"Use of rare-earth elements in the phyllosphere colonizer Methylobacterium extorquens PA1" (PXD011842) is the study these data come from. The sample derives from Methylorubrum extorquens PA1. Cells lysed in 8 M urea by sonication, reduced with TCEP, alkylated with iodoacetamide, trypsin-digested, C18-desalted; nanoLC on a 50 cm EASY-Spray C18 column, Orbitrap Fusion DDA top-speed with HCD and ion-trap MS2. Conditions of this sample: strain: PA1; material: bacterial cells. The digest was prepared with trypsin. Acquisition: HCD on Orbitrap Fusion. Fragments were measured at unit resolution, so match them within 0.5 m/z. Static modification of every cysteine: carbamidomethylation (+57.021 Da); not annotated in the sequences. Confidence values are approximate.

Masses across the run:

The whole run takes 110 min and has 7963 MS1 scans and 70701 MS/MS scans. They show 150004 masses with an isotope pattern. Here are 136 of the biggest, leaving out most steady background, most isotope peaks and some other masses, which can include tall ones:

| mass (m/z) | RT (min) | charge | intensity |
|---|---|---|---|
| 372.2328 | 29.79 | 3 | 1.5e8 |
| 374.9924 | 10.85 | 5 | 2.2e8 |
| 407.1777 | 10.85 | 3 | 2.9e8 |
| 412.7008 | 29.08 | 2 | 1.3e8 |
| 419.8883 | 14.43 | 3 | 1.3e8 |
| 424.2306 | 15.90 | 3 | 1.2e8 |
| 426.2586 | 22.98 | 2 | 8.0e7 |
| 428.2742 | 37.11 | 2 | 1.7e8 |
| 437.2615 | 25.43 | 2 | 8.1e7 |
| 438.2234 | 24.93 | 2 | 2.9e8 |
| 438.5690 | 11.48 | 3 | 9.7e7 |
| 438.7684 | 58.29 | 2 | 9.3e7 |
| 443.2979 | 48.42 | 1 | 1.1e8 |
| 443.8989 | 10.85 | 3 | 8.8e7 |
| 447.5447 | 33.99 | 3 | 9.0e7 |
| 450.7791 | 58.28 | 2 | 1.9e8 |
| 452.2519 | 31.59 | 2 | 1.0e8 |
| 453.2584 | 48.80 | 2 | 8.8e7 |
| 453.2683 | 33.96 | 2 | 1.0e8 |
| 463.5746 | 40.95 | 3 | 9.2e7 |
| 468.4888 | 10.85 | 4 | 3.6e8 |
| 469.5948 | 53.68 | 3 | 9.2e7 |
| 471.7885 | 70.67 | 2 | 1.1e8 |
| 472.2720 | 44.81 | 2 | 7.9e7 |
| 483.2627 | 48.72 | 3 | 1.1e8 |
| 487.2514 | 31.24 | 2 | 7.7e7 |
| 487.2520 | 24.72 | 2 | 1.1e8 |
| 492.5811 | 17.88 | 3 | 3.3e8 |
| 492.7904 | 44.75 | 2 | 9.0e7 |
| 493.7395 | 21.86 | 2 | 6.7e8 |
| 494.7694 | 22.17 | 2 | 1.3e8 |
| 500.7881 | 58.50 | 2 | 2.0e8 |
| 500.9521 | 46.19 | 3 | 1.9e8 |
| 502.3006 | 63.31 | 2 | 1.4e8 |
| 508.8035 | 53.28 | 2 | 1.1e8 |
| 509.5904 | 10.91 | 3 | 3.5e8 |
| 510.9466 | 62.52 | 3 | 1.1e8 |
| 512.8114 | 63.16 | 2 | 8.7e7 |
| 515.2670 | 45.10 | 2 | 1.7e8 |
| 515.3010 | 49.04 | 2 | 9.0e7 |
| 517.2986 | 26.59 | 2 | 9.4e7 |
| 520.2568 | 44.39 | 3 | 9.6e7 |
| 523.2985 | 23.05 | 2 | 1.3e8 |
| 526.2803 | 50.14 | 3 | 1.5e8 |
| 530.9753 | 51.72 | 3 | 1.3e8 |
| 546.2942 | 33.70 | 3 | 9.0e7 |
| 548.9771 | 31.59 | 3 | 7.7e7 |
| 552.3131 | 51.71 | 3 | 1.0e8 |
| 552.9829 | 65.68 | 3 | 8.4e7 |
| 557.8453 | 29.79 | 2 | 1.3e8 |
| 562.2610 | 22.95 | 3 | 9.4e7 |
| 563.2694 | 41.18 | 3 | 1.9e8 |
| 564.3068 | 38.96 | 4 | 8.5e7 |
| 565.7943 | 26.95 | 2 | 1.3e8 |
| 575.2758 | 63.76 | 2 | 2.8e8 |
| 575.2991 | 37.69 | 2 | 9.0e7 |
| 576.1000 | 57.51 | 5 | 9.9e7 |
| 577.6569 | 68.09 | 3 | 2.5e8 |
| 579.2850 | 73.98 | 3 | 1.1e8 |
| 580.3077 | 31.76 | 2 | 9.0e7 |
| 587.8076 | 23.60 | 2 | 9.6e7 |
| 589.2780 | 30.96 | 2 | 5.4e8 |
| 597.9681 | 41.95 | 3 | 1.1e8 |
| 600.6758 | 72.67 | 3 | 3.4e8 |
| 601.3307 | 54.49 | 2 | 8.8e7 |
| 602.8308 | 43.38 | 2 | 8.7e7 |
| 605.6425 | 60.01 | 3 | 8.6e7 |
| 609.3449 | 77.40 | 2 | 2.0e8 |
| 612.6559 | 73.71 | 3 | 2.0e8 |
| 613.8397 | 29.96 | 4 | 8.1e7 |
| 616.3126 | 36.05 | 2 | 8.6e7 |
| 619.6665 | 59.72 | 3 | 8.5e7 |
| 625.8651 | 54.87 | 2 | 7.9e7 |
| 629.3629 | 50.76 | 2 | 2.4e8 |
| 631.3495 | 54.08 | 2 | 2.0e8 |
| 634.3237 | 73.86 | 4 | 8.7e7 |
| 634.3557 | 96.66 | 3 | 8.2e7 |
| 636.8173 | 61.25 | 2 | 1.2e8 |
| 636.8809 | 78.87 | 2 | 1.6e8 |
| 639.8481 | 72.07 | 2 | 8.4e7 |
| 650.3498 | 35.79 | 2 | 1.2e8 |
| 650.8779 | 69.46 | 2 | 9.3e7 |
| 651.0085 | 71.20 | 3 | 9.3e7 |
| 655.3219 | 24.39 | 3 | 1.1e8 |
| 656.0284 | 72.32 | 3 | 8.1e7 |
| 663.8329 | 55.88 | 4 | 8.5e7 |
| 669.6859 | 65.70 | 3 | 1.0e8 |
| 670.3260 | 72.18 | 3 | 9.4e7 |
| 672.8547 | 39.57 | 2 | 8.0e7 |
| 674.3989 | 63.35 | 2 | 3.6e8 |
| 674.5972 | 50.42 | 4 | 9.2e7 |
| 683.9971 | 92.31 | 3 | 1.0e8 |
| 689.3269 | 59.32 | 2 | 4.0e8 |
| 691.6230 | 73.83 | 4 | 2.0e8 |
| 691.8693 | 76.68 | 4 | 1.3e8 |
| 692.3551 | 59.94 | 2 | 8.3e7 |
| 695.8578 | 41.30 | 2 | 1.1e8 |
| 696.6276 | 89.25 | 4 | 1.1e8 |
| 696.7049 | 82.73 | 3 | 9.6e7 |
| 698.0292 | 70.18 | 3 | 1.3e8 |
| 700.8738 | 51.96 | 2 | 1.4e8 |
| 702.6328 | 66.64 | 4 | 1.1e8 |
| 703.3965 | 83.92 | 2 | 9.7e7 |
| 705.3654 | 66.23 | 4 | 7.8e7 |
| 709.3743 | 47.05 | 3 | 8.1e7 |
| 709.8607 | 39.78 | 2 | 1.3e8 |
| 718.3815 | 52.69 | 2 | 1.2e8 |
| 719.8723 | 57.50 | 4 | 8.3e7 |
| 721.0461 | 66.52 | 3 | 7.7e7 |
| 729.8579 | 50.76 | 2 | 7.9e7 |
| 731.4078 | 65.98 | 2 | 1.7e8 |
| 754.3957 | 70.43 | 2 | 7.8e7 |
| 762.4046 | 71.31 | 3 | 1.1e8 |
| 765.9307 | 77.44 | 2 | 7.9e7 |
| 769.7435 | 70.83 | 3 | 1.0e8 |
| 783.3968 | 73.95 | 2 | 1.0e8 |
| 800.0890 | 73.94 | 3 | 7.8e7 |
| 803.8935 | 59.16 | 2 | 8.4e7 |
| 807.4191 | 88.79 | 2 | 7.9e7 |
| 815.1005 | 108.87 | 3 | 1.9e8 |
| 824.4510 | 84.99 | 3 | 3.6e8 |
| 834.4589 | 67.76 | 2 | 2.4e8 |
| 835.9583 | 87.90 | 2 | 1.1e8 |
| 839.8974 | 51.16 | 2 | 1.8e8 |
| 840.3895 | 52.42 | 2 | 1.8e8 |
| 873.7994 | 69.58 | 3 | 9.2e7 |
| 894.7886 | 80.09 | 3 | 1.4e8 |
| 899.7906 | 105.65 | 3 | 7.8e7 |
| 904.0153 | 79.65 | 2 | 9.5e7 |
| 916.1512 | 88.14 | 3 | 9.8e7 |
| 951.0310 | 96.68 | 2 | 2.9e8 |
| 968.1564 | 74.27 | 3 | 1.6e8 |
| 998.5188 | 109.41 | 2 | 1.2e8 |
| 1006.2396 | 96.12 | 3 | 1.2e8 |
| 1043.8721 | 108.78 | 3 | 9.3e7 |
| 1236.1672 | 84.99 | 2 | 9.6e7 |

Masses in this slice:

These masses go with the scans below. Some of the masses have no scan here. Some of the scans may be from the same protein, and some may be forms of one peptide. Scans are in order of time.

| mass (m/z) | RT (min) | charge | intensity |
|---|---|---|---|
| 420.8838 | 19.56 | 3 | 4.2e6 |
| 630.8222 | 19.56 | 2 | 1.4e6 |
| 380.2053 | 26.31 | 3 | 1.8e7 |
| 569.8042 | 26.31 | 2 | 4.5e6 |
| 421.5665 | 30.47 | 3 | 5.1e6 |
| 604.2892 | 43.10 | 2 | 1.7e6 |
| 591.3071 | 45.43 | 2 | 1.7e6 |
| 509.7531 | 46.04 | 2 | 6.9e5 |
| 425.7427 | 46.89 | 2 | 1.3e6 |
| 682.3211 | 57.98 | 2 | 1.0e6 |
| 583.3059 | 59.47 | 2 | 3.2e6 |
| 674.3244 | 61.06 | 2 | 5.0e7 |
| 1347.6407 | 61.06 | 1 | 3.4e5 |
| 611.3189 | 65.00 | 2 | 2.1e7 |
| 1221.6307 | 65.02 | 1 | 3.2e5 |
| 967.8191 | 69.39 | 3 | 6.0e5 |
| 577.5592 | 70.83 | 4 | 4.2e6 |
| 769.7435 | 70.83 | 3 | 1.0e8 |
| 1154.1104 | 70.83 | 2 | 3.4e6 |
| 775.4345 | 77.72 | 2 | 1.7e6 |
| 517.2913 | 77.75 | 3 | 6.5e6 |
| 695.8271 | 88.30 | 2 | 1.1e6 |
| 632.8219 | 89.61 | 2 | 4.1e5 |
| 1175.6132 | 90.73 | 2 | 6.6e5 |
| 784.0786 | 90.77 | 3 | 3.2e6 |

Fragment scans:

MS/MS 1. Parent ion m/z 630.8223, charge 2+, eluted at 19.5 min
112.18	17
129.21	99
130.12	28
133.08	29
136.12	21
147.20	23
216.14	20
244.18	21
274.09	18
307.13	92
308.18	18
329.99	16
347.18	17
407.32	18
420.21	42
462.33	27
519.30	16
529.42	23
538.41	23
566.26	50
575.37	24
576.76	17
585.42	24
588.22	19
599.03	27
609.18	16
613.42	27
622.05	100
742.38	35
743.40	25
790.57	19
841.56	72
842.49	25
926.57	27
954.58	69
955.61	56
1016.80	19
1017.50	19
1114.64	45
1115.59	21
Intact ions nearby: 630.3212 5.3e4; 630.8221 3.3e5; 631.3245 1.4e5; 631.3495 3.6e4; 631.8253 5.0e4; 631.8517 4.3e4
Matched peaks: 147.20 y1 | 307.13 y2 | 420.21 y3 | 519.30 y4 | 566.26 y10^2 | 613.42 b6 | 742.38 b7 | 841.56 b8 | 954.58 b9 | 1114.64 b10 | 129.21 y1-18 | 538.41 b5-18 | 585.42 a6 | 926.57 a9 | 622.05 p-18^2 | 842.49 b8+i | 1115.59 b10+i
Best match: ERNVGGEVLCK
Estimated confidence: 98%

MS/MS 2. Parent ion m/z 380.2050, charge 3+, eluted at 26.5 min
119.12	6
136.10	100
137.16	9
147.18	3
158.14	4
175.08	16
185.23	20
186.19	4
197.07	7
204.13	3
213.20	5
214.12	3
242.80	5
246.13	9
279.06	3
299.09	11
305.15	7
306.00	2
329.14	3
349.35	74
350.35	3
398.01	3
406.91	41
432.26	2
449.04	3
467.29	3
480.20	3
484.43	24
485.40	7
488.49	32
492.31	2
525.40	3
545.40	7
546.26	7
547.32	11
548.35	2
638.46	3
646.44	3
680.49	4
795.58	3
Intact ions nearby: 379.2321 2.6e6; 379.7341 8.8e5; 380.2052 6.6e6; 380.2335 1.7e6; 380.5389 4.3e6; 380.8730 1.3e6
Matched peaks: 175.08 y1 | 484.43 y4 | 242.80 y4^2 | 349.35 y6^2 | 406.91 y7^2 | 488.49 y8^2 | 158.14 y1-17 | 299.09 a2 | 136.10 immonium Y | 485.40 y4+i
Best match: YYDGRPVIR
Estimated confidence: 99%

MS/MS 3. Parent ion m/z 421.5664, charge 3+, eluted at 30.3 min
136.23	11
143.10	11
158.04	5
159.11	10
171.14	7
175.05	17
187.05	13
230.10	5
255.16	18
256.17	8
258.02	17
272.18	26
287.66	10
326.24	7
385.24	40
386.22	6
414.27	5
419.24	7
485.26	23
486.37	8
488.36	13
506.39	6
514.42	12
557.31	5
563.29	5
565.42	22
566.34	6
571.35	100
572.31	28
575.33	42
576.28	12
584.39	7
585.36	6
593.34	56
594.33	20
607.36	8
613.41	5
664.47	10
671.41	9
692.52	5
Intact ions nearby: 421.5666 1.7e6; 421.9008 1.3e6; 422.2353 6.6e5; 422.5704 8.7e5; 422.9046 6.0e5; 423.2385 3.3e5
Matched peaks: 175.05 y1 | 272.18 y2 | 385.24 y3 | 514.42 y4 | 571.35 y5 | 419.24 b3 | 506.39 b4 | 593.34 b5 | 692.52 b6 | 158.04 y1-17 | 255.16 y2-17 | 575.33 b5-18 | 136.23 immonium Y | 386.22 y3+i | 572.31 y5+i | 576.28 b5-18+i | 594.33 b5+i
Best match: RVYSSVGELPR
Estimated confidence: 99%

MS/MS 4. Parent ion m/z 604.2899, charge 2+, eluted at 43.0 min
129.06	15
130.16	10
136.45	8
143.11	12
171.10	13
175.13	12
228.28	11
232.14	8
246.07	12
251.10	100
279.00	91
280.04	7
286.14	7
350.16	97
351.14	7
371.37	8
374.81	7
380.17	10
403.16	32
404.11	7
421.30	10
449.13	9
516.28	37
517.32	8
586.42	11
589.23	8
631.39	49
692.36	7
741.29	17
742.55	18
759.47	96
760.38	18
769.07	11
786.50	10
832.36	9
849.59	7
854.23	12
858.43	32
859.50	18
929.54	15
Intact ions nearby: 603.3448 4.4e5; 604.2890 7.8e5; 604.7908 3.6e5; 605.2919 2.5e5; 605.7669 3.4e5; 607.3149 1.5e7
Matched peaks: 175.13 y1 | 232.14 y2 | 403.16 y4 | 516.28 y5 | 631.39 y6 | 759.47 y7 | 380.17 y7^2 | 858.43 y8 | 929.54 y9 | 279.00 b2 | 350.16 b3 | 449.13 b4 | 692.36 b6 | 741.29 y7-18 | 371.37 y7-18^2 | 251.10 a2 | 351.14 b3+i | 404.11 y4+i | 517.32 y5+i | 760.38 y7+i | 859.50 y8+i
Best match: DYAVQDLGNGR
Estimated confidence: 99%

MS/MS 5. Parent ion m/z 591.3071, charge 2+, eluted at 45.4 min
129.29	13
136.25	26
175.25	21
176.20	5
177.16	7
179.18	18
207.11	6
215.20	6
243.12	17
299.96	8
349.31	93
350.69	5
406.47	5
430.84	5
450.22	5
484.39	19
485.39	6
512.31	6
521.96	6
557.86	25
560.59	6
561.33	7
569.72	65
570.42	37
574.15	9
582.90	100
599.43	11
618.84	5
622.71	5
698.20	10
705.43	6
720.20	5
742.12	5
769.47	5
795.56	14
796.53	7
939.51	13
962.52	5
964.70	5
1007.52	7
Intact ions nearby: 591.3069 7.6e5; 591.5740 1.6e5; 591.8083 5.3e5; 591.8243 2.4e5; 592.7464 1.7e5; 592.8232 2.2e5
Relative to scan 2, the neutral mass is about 43.01 Da heavier. Shared peaks include that scan's y1, y4, y4^2 and y6^2.
Matched peaks: 175.25 y1 | 484.39 y4 | 243.12 y4^2 | 349.31 y6^2 | 207.11 b1 | 698.20 b5 | 1007.52 b8 | 179.18 a1 | 795.56 b6 or y7-17 | 136.25 immonium Y
Best match: [Carbamyl]-YYDGRPVIR
Estimated confidence: 90%

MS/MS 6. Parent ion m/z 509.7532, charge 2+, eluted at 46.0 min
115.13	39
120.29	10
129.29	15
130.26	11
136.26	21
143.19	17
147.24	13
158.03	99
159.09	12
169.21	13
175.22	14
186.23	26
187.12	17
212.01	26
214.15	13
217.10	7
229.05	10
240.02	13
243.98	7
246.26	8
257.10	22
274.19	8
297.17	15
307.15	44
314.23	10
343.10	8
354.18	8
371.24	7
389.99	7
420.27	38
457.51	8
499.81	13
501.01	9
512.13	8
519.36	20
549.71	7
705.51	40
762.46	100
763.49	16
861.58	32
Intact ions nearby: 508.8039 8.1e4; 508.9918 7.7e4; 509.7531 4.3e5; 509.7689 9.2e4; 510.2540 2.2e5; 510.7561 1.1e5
Compared with scan 1, the neutral mass is about 242.14 Da lighter. The peaks in common include scan 1's y1, y2, y3 and y4. Shifted by that mass: scan 1's b6 to 371.24 (b4 here).
Matched peaks: 147.24 y1 | 307.15 y2 | 420.27 y3 | 519.36 y4 | 705.51 y6 | 762.46 y7 | 861.58 y8 | 158.03 b1 | 257.10 b2 | 314.23 b3 | 371.24 b4 | 240.02 b2-17 | 297.17 b3-17 | 354.18 b4-17 | 229.05 a2 | 763.49 y7+i
Best match: [Carbamyl]-NVGGEVLCK
Estimated confidence: 85%
Runners-up: something else (15%)

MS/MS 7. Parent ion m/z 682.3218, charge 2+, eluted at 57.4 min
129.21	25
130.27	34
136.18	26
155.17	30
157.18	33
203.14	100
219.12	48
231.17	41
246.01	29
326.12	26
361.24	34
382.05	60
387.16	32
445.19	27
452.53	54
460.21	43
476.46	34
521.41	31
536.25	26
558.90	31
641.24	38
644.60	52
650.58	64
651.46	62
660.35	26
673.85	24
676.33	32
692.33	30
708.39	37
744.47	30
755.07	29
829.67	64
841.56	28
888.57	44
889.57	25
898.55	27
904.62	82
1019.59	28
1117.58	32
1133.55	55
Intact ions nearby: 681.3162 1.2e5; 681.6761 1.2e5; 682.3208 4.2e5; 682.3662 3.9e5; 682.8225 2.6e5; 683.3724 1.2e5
Matched peaks: 536.25 y4 | 708.39 y6 | 904.62 y8 | 1019.59 y9 | 1133.55 y10 | 231.17 b2 | 460.21 b4 | 157.18 y1-18 | 203.14 a2
Best match: MVNDPVGDM[Oxidation]LTR
Estimated confidence: 99%

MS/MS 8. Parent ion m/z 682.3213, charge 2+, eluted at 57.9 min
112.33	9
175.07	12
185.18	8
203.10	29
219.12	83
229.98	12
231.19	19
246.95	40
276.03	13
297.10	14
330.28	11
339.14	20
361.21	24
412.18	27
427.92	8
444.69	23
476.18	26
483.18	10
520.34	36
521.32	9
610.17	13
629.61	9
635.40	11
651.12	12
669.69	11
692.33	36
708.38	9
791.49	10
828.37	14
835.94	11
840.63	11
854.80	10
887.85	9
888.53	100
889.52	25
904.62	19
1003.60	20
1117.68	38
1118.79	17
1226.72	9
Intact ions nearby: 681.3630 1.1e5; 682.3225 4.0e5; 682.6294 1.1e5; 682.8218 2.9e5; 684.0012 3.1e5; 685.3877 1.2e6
Matched peaks: 175.07 y1 | 276.03 y2 | 520.34 y4 | 635.40 y5 | 692.33 y6 | 791.49 y7 | 888.53 y8 | 444.69 y8^2 | 1003.60 y9 | 1117.68 y10 | 246.95 b2 | 361.21 b3 | 476.18 b4 | 219.12 a2 | 521.32 y4+i | 889.52 y8+i | 1118.79 y10+i
Best match: M[Oxidation]VNDPVGDMLTR
Estimated confidence: 99%

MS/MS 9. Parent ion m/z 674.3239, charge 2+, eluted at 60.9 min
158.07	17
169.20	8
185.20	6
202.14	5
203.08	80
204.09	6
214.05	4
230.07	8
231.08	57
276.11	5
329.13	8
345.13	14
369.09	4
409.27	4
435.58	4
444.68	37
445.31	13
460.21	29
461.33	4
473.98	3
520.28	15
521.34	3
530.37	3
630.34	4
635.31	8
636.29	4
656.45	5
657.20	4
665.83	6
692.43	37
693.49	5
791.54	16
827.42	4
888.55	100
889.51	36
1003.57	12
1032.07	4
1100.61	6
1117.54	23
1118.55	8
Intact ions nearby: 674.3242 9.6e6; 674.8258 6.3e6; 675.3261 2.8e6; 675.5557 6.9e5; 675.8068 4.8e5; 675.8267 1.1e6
Relative to scan 8, the neutral mass is about 15.99 Da lighter. Recurring here: that scan's y4, y5, y6, y7, y8, y8^2, y9 and y10. Shifted by that mass: scan 8's b2 to 231.08, b3 to 345.13, b4 to 460.21.
Matched peaks: 276.11 y2 | 520.28 y4 | 635.31 y5 | 692.43 y6 | 791.54 y7 | 888.55 y8 | 444.68 y8^2 | 1003.57 y9 | 1117.54 y10 | 231.08 b2 | 345.13 b3 | 460.21 b4 | 656.45 b6 | 158.07 y1-17 | 1100.61 y10-17 | 214.05 b2-17 | 203.08 a2 | 461.33 b4+i | 521.34 y4+i | 636.29 y5+i | 693.49 y6+i | 889.51 y8+i | 1118.55 y10+i
Best match: MVNDPVGDMLTR
Estimated confidence: 99%

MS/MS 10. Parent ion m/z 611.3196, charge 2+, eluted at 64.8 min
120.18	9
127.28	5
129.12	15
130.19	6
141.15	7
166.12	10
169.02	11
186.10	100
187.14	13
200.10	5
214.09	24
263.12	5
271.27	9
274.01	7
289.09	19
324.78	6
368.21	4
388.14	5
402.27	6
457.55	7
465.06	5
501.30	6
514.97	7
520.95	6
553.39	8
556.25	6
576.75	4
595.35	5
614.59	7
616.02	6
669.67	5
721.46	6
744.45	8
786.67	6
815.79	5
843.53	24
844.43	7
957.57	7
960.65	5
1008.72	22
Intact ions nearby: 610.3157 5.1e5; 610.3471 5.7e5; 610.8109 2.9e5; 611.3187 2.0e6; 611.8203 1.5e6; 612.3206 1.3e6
Matched peaks: 166.12 y1 | 553.39 y4 | 1008.72 y9 | 214.09 b2 | 271.27 b3 | 556.25 b6 | 957.57 b9 | 186.10 a2 | 120.18 immonium F
Best match: NVGGEVLCKVF
Estimated confidence: 99%

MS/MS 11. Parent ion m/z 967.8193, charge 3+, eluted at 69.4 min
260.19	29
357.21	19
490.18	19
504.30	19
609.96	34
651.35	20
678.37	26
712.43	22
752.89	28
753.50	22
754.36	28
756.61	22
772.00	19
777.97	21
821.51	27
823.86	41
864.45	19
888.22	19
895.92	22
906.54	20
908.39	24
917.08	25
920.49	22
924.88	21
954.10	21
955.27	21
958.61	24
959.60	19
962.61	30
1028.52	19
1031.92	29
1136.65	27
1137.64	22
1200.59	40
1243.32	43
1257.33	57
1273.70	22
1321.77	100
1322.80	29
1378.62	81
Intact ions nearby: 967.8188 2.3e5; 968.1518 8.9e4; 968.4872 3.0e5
Matched peaks: 260.19 y2 | 906.54 y7 | 504.30 y8^2 | 752.89 y13^2 | 895.92 y23^3 | 821.51 b7 | 1200.59 b21^2 | 1257.33 b22^2 | 1321.77 b23^2 | 1378.62 b24^2 | 678.37 a6 | 1136.65 b20^2 or b10-18
Best match: SEGYIRDYAVQDLGNGRTEFQIELK
Estimated confidence: 90%

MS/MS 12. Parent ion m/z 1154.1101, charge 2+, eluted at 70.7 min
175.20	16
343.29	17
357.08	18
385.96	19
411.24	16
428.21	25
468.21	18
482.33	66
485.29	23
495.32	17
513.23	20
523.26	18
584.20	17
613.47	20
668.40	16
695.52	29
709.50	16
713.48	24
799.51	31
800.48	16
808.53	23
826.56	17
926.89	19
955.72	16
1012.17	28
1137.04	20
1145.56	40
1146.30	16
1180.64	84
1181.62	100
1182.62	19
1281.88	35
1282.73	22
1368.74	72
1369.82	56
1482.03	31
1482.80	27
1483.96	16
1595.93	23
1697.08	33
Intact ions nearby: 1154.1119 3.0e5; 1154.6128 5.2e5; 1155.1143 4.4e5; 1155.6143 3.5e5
Matched peaks: 175.20 y1 | 482.33 y4 | 668.40 y6 | 799.51 y7 | 955.72 y9 | 1180.64 y11 | 1281.88 y12 | 1368.74 y13 | 1482.03 y14 | 926.89 y18^2 | 343.29 b4 | 513.23 b6 | 713.48 b8 | 826.56 b9 | 495.32 b6-18 | 695.52 b8-18 | 808.53 b9-18 | 485.29 a6 | 1145.56 p-18^2 | 800.48 y7+i | 1282.73 y12+i | 1369.82 y13+i
Best match: VADGLGVTIISTPQGVMADHVAR
Estimated confidence: 99%

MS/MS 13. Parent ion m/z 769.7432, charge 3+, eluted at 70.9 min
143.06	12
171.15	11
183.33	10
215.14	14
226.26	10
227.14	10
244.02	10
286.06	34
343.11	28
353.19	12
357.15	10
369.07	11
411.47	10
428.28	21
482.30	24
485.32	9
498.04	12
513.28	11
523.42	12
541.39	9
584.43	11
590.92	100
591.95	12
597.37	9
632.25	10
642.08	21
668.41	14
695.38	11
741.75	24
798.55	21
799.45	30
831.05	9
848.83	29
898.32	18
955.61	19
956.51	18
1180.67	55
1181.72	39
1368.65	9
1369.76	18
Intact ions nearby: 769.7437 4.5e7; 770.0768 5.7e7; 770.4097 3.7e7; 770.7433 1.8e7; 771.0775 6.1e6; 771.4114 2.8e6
Same neutral mass as scan 12, at another charge and at about the same time. The peaks in common include that scan's b4, b6, y4, y6, y7, y9, y11 and y13.
Matched peaks: 482.30 y4 | 597.37 y5 | 668.41 y6 | 799.45 y7 | 955.61 y9 | 1180.67 y11 | 590.92 y11^2 | 1368.65 y13 | 741.75 y14^2 | 848.83 y16^2 | 171.15 b2 | 286.06 b3 | 343.11 b4 | 513.28 b6 | 695.38 b8-18 | 143.06 a2 | 485.32 a6 | 584.43 a7 | 428.28 a5 or y12^3 | 898.32 y17^2 or y8 | 1181.72 y11+i
Best match: VADGLGVTIISTPQGVMADHVAR
Estimated confidence: 99%

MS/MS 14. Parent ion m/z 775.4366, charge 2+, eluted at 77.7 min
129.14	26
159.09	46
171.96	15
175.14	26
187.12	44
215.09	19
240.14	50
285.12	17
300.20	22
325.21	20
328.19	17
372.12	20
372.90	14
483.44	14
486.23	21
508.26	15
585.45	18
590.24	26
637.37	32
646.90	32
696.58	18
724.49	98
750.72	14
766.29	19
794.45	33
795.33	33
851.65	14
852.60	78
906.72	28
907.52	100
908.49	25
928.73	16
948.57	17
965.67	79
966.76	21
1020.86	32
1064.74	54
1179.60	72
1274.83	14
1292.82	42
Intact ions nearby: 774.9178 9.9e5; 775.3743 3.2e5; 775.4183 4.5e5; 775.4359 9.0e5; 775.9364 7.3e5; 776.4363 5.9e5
Matched peaks: 175.14 y1 | 508.26 y4 | 637.37 y5 | 724.49 y6 | 852.60 y7 | 965.67 y8 | 483.44 y8^2 | 1064.74 y9 | 1179.60 y10 | 590.24 y10^2 | 1292.82 y11 | 646.90 y11^2 | 696.58 y12^2 | 159.09 b2 | 486.23 b5 | 585.45 b6 | 948.57 y8-17 | 1274.83 y11-18 | 240.14 b3-18 | 766.29 p-18^2 | 966.76 y8+i
Best match: ASVLDVLKSEGYIR
Estimated confidence: 99%

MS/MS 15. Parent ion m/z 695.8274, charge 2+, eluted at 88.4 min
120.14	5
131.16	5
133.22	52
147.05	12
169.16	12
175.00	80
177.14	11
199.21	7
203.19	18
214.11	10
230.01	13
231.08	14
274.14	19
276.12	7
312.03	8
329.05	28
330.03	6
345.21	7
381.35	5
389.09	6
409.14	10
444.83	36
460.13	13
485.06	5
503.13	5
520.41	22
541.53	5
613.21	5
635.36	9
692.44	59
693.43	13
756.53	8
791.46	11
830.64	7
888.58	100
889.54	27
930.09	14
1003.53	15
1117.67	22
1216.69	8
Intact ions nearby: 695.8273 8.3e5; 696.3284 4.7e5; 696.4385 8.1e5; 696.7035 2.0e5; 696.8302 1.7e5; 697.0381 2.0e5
Against scan 9, this peptide measures about 43.01 Da heavier. Recurring here: that scan's y4, y5, y6, y7, y8, y8^2, y9 and y10. Moved by the same mass: scan 9's b2 to 274.14, b4 to 503.13.
Matched peaks: 276.12 y2 | 520.41 y4 | 635.36 y5 | 692.44 y6 | 791.46 y7 | 888.58 y8 | 444.83 y8^2 | 1003.53 y9 | 1117.67 y10 | 1216.69 y11 | 274.14 b2 | 503.13 b4 | 756.53 b7 | 147.05 a1 | 175.00 b1 or y1 | 693.43 y6+i | 889.54 y8+i
Best match: [Carbamyl]-MVNDPVGDMLTR
Estimated confidence: 80%
Runners-up: something else (20%)

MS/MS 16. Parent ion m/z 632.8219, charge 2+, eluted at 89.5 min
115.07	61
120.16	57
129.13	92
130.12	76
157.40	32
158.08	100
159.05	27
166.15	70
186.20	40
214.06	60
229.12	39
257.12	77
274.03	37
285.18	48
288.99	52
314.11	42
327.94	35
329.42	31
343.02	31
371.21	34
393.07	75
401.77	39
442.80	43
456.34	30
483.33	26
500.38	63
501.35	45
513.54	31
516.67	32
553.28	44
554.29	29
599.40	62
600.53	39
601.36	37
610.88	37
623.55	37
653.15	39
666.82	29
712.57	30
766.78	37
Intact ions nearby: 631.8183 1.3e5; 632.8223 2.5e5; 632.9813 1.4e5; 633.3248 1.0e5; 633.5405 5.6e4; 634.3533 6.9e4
Relative to scan 10, the neutral mass is about 43.00 Da heavier. Recurring here: scan 10's y1 and y4. Moved by the same mass: scan 10's b2 to 257.12, b3 to 314.11, b6 to 599.40.
Matched peaks: 166.15 y1 | 393.07 y3 | 553.28 y4 | 158.08 b1 | 257.12 b2 | 314.11 b3 | 371.21 b4 | 599.40 b6 | 712.57 b7 | 483.33 b5-17 | 229.12 a2 | 623.55 p-18^2 | 120.16 immonium F
Best match: [Carbamyl]-NVGGEVLCKVF
Estimated confidence: 90%

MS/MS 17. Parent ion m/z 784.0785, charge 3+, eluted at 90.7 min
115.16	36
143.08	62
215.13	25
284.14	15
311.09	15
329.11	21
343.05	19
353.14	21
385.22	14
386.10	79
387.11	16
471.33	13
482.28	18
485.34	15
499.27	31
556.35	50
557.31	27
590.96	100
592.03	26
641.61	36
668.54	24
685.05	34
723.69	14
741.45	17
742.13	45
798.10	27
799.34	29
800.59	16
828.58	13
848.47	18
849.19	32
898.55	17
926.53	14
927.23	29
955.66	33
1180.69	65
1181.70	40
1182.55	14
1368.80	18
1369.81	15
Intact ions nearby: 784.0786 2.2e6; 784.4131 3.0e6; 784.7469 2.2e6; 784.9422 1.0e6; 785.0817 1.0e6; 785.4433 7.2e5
Compared with scan 13, the neutral mass is about 43.01 Da heavier. Shared peaks include scan 13's y6, y7, y9, y11, y11^2, y13, y14^2 and y16^2. Shifted by that mass: scan 13's b3 to 329.11, b4 to 386.10, b6 to 556.35.
Matched peaks: 482.28 y4 | 668.54 y6 | 799.34 y7 | 898.55 y8 | 955.66 y9 | 1180.69 y11 | 590.96 y11^2 | 641.61 y12^2 | 1368.80 y13 | 685.05 y13^2 | 741.45 y14^2 | 798.10 y15^2 | 848.47 y16^2 | 926.53 y18^2 | 143.08 b1 | 329.11 b3 | 386.10 b4 | 499.27 b5 | 556.35 b6 | 311.09 b3-18 | 115.16 a1 | 471.33 a5 | 387.11 b4+i | 1181.70 y11+i | 1369.81 y13+i
Best match: [Carbamyl]-VADGLGVTIISTPQGVMADHVAR
Estimated confidence: 90%

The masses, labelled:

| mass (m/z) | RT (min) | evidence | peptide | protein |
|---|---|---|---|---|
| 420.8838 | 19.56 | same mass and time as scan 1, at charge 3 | ERNVGGEVLCK | rpsH |
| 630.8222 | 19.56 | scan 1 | ERNVGGEVLCK | rpsH |
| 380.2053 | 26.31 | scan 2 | YYDGRPVIR | rpsH |
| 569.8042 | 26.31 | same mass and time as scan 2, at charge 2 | YYDGRPVIR | rpsH |
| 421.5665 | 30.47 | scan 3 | RVYSSVGELPR | rpsH |
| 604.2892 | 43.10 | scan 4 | DYAVQDLGNGR | rpsH |
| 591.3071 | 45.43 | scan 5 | [Carbamyl]-YYDGRPVIR | rpsH |
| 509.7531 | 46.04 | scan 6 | [Carbamyl]-NVGGEVLCK | rpsH |
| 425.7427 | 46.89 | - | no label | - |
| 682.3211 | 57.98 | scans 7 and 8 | M[Oxidation]VNDPVGDMLTR | rpsH |
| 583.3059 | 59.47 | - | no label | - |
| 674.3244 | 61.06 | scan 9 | MVNDPVGDMLTR | rpsH |
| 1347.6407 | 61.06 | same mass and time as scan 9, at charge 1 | MVNDPVGDMLTR | rpsH |
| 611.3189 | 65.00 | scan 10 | NVGGEVLCKVF | rpsH |
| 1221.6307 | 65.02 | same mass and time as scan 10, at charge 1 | NVGGEVLCKVF | rpsH |
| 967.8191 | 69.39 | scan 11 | SEGYIRDYAVQDLGNGRTEFQIELK | rpsH |
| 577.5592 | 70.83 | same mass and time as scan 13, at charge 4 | VADGLGVTIISTPQGVMADHVAR | rpsH |
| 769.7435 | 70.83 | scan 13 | VADGLGVTIISTPQGVMADHVAR | rpsH |
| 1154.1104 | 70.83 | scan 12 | VADGLGVTIISTPQGVMADHVAR | rpsH |
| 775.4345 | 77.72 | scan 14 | ASVLDVLKSEGYIR | rpsH |
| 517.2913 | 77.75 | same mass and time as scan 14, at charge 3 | ASVLDVLKSEGYIR | rpsH |
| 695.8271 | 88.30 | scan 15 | [Carbamyl]-MVNDPVGDMLTR (uncertain) | rpsH, if the peptide is right |
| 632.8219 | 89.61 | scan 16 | [Carbamyl]-NVGGEVLCKVF | rpsH |
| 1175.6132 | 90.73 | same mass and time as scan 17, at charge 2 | [Carbamyl]-VADGLGVTIISTPQGVMADHVAR | rpsH |
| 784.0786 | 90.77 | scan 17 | [Carbamyl]-VADGLGVTIISTPQGVMADHVAR | rpsH |

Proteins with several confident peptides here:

- Scans 1, 2, 3, 4, 5, 6, 7, 8, 9, 10, 11, 12, 13, 14, 16 and 17: 10 peptides of Small ribosomal subunit protein uS8 (rpsH, A0A1S1PAI5, Methylorubrum extorquens). These scans cover residues 1-12, 33-74 and 85-131 of its 131 residues. Scan 15 may belong here too.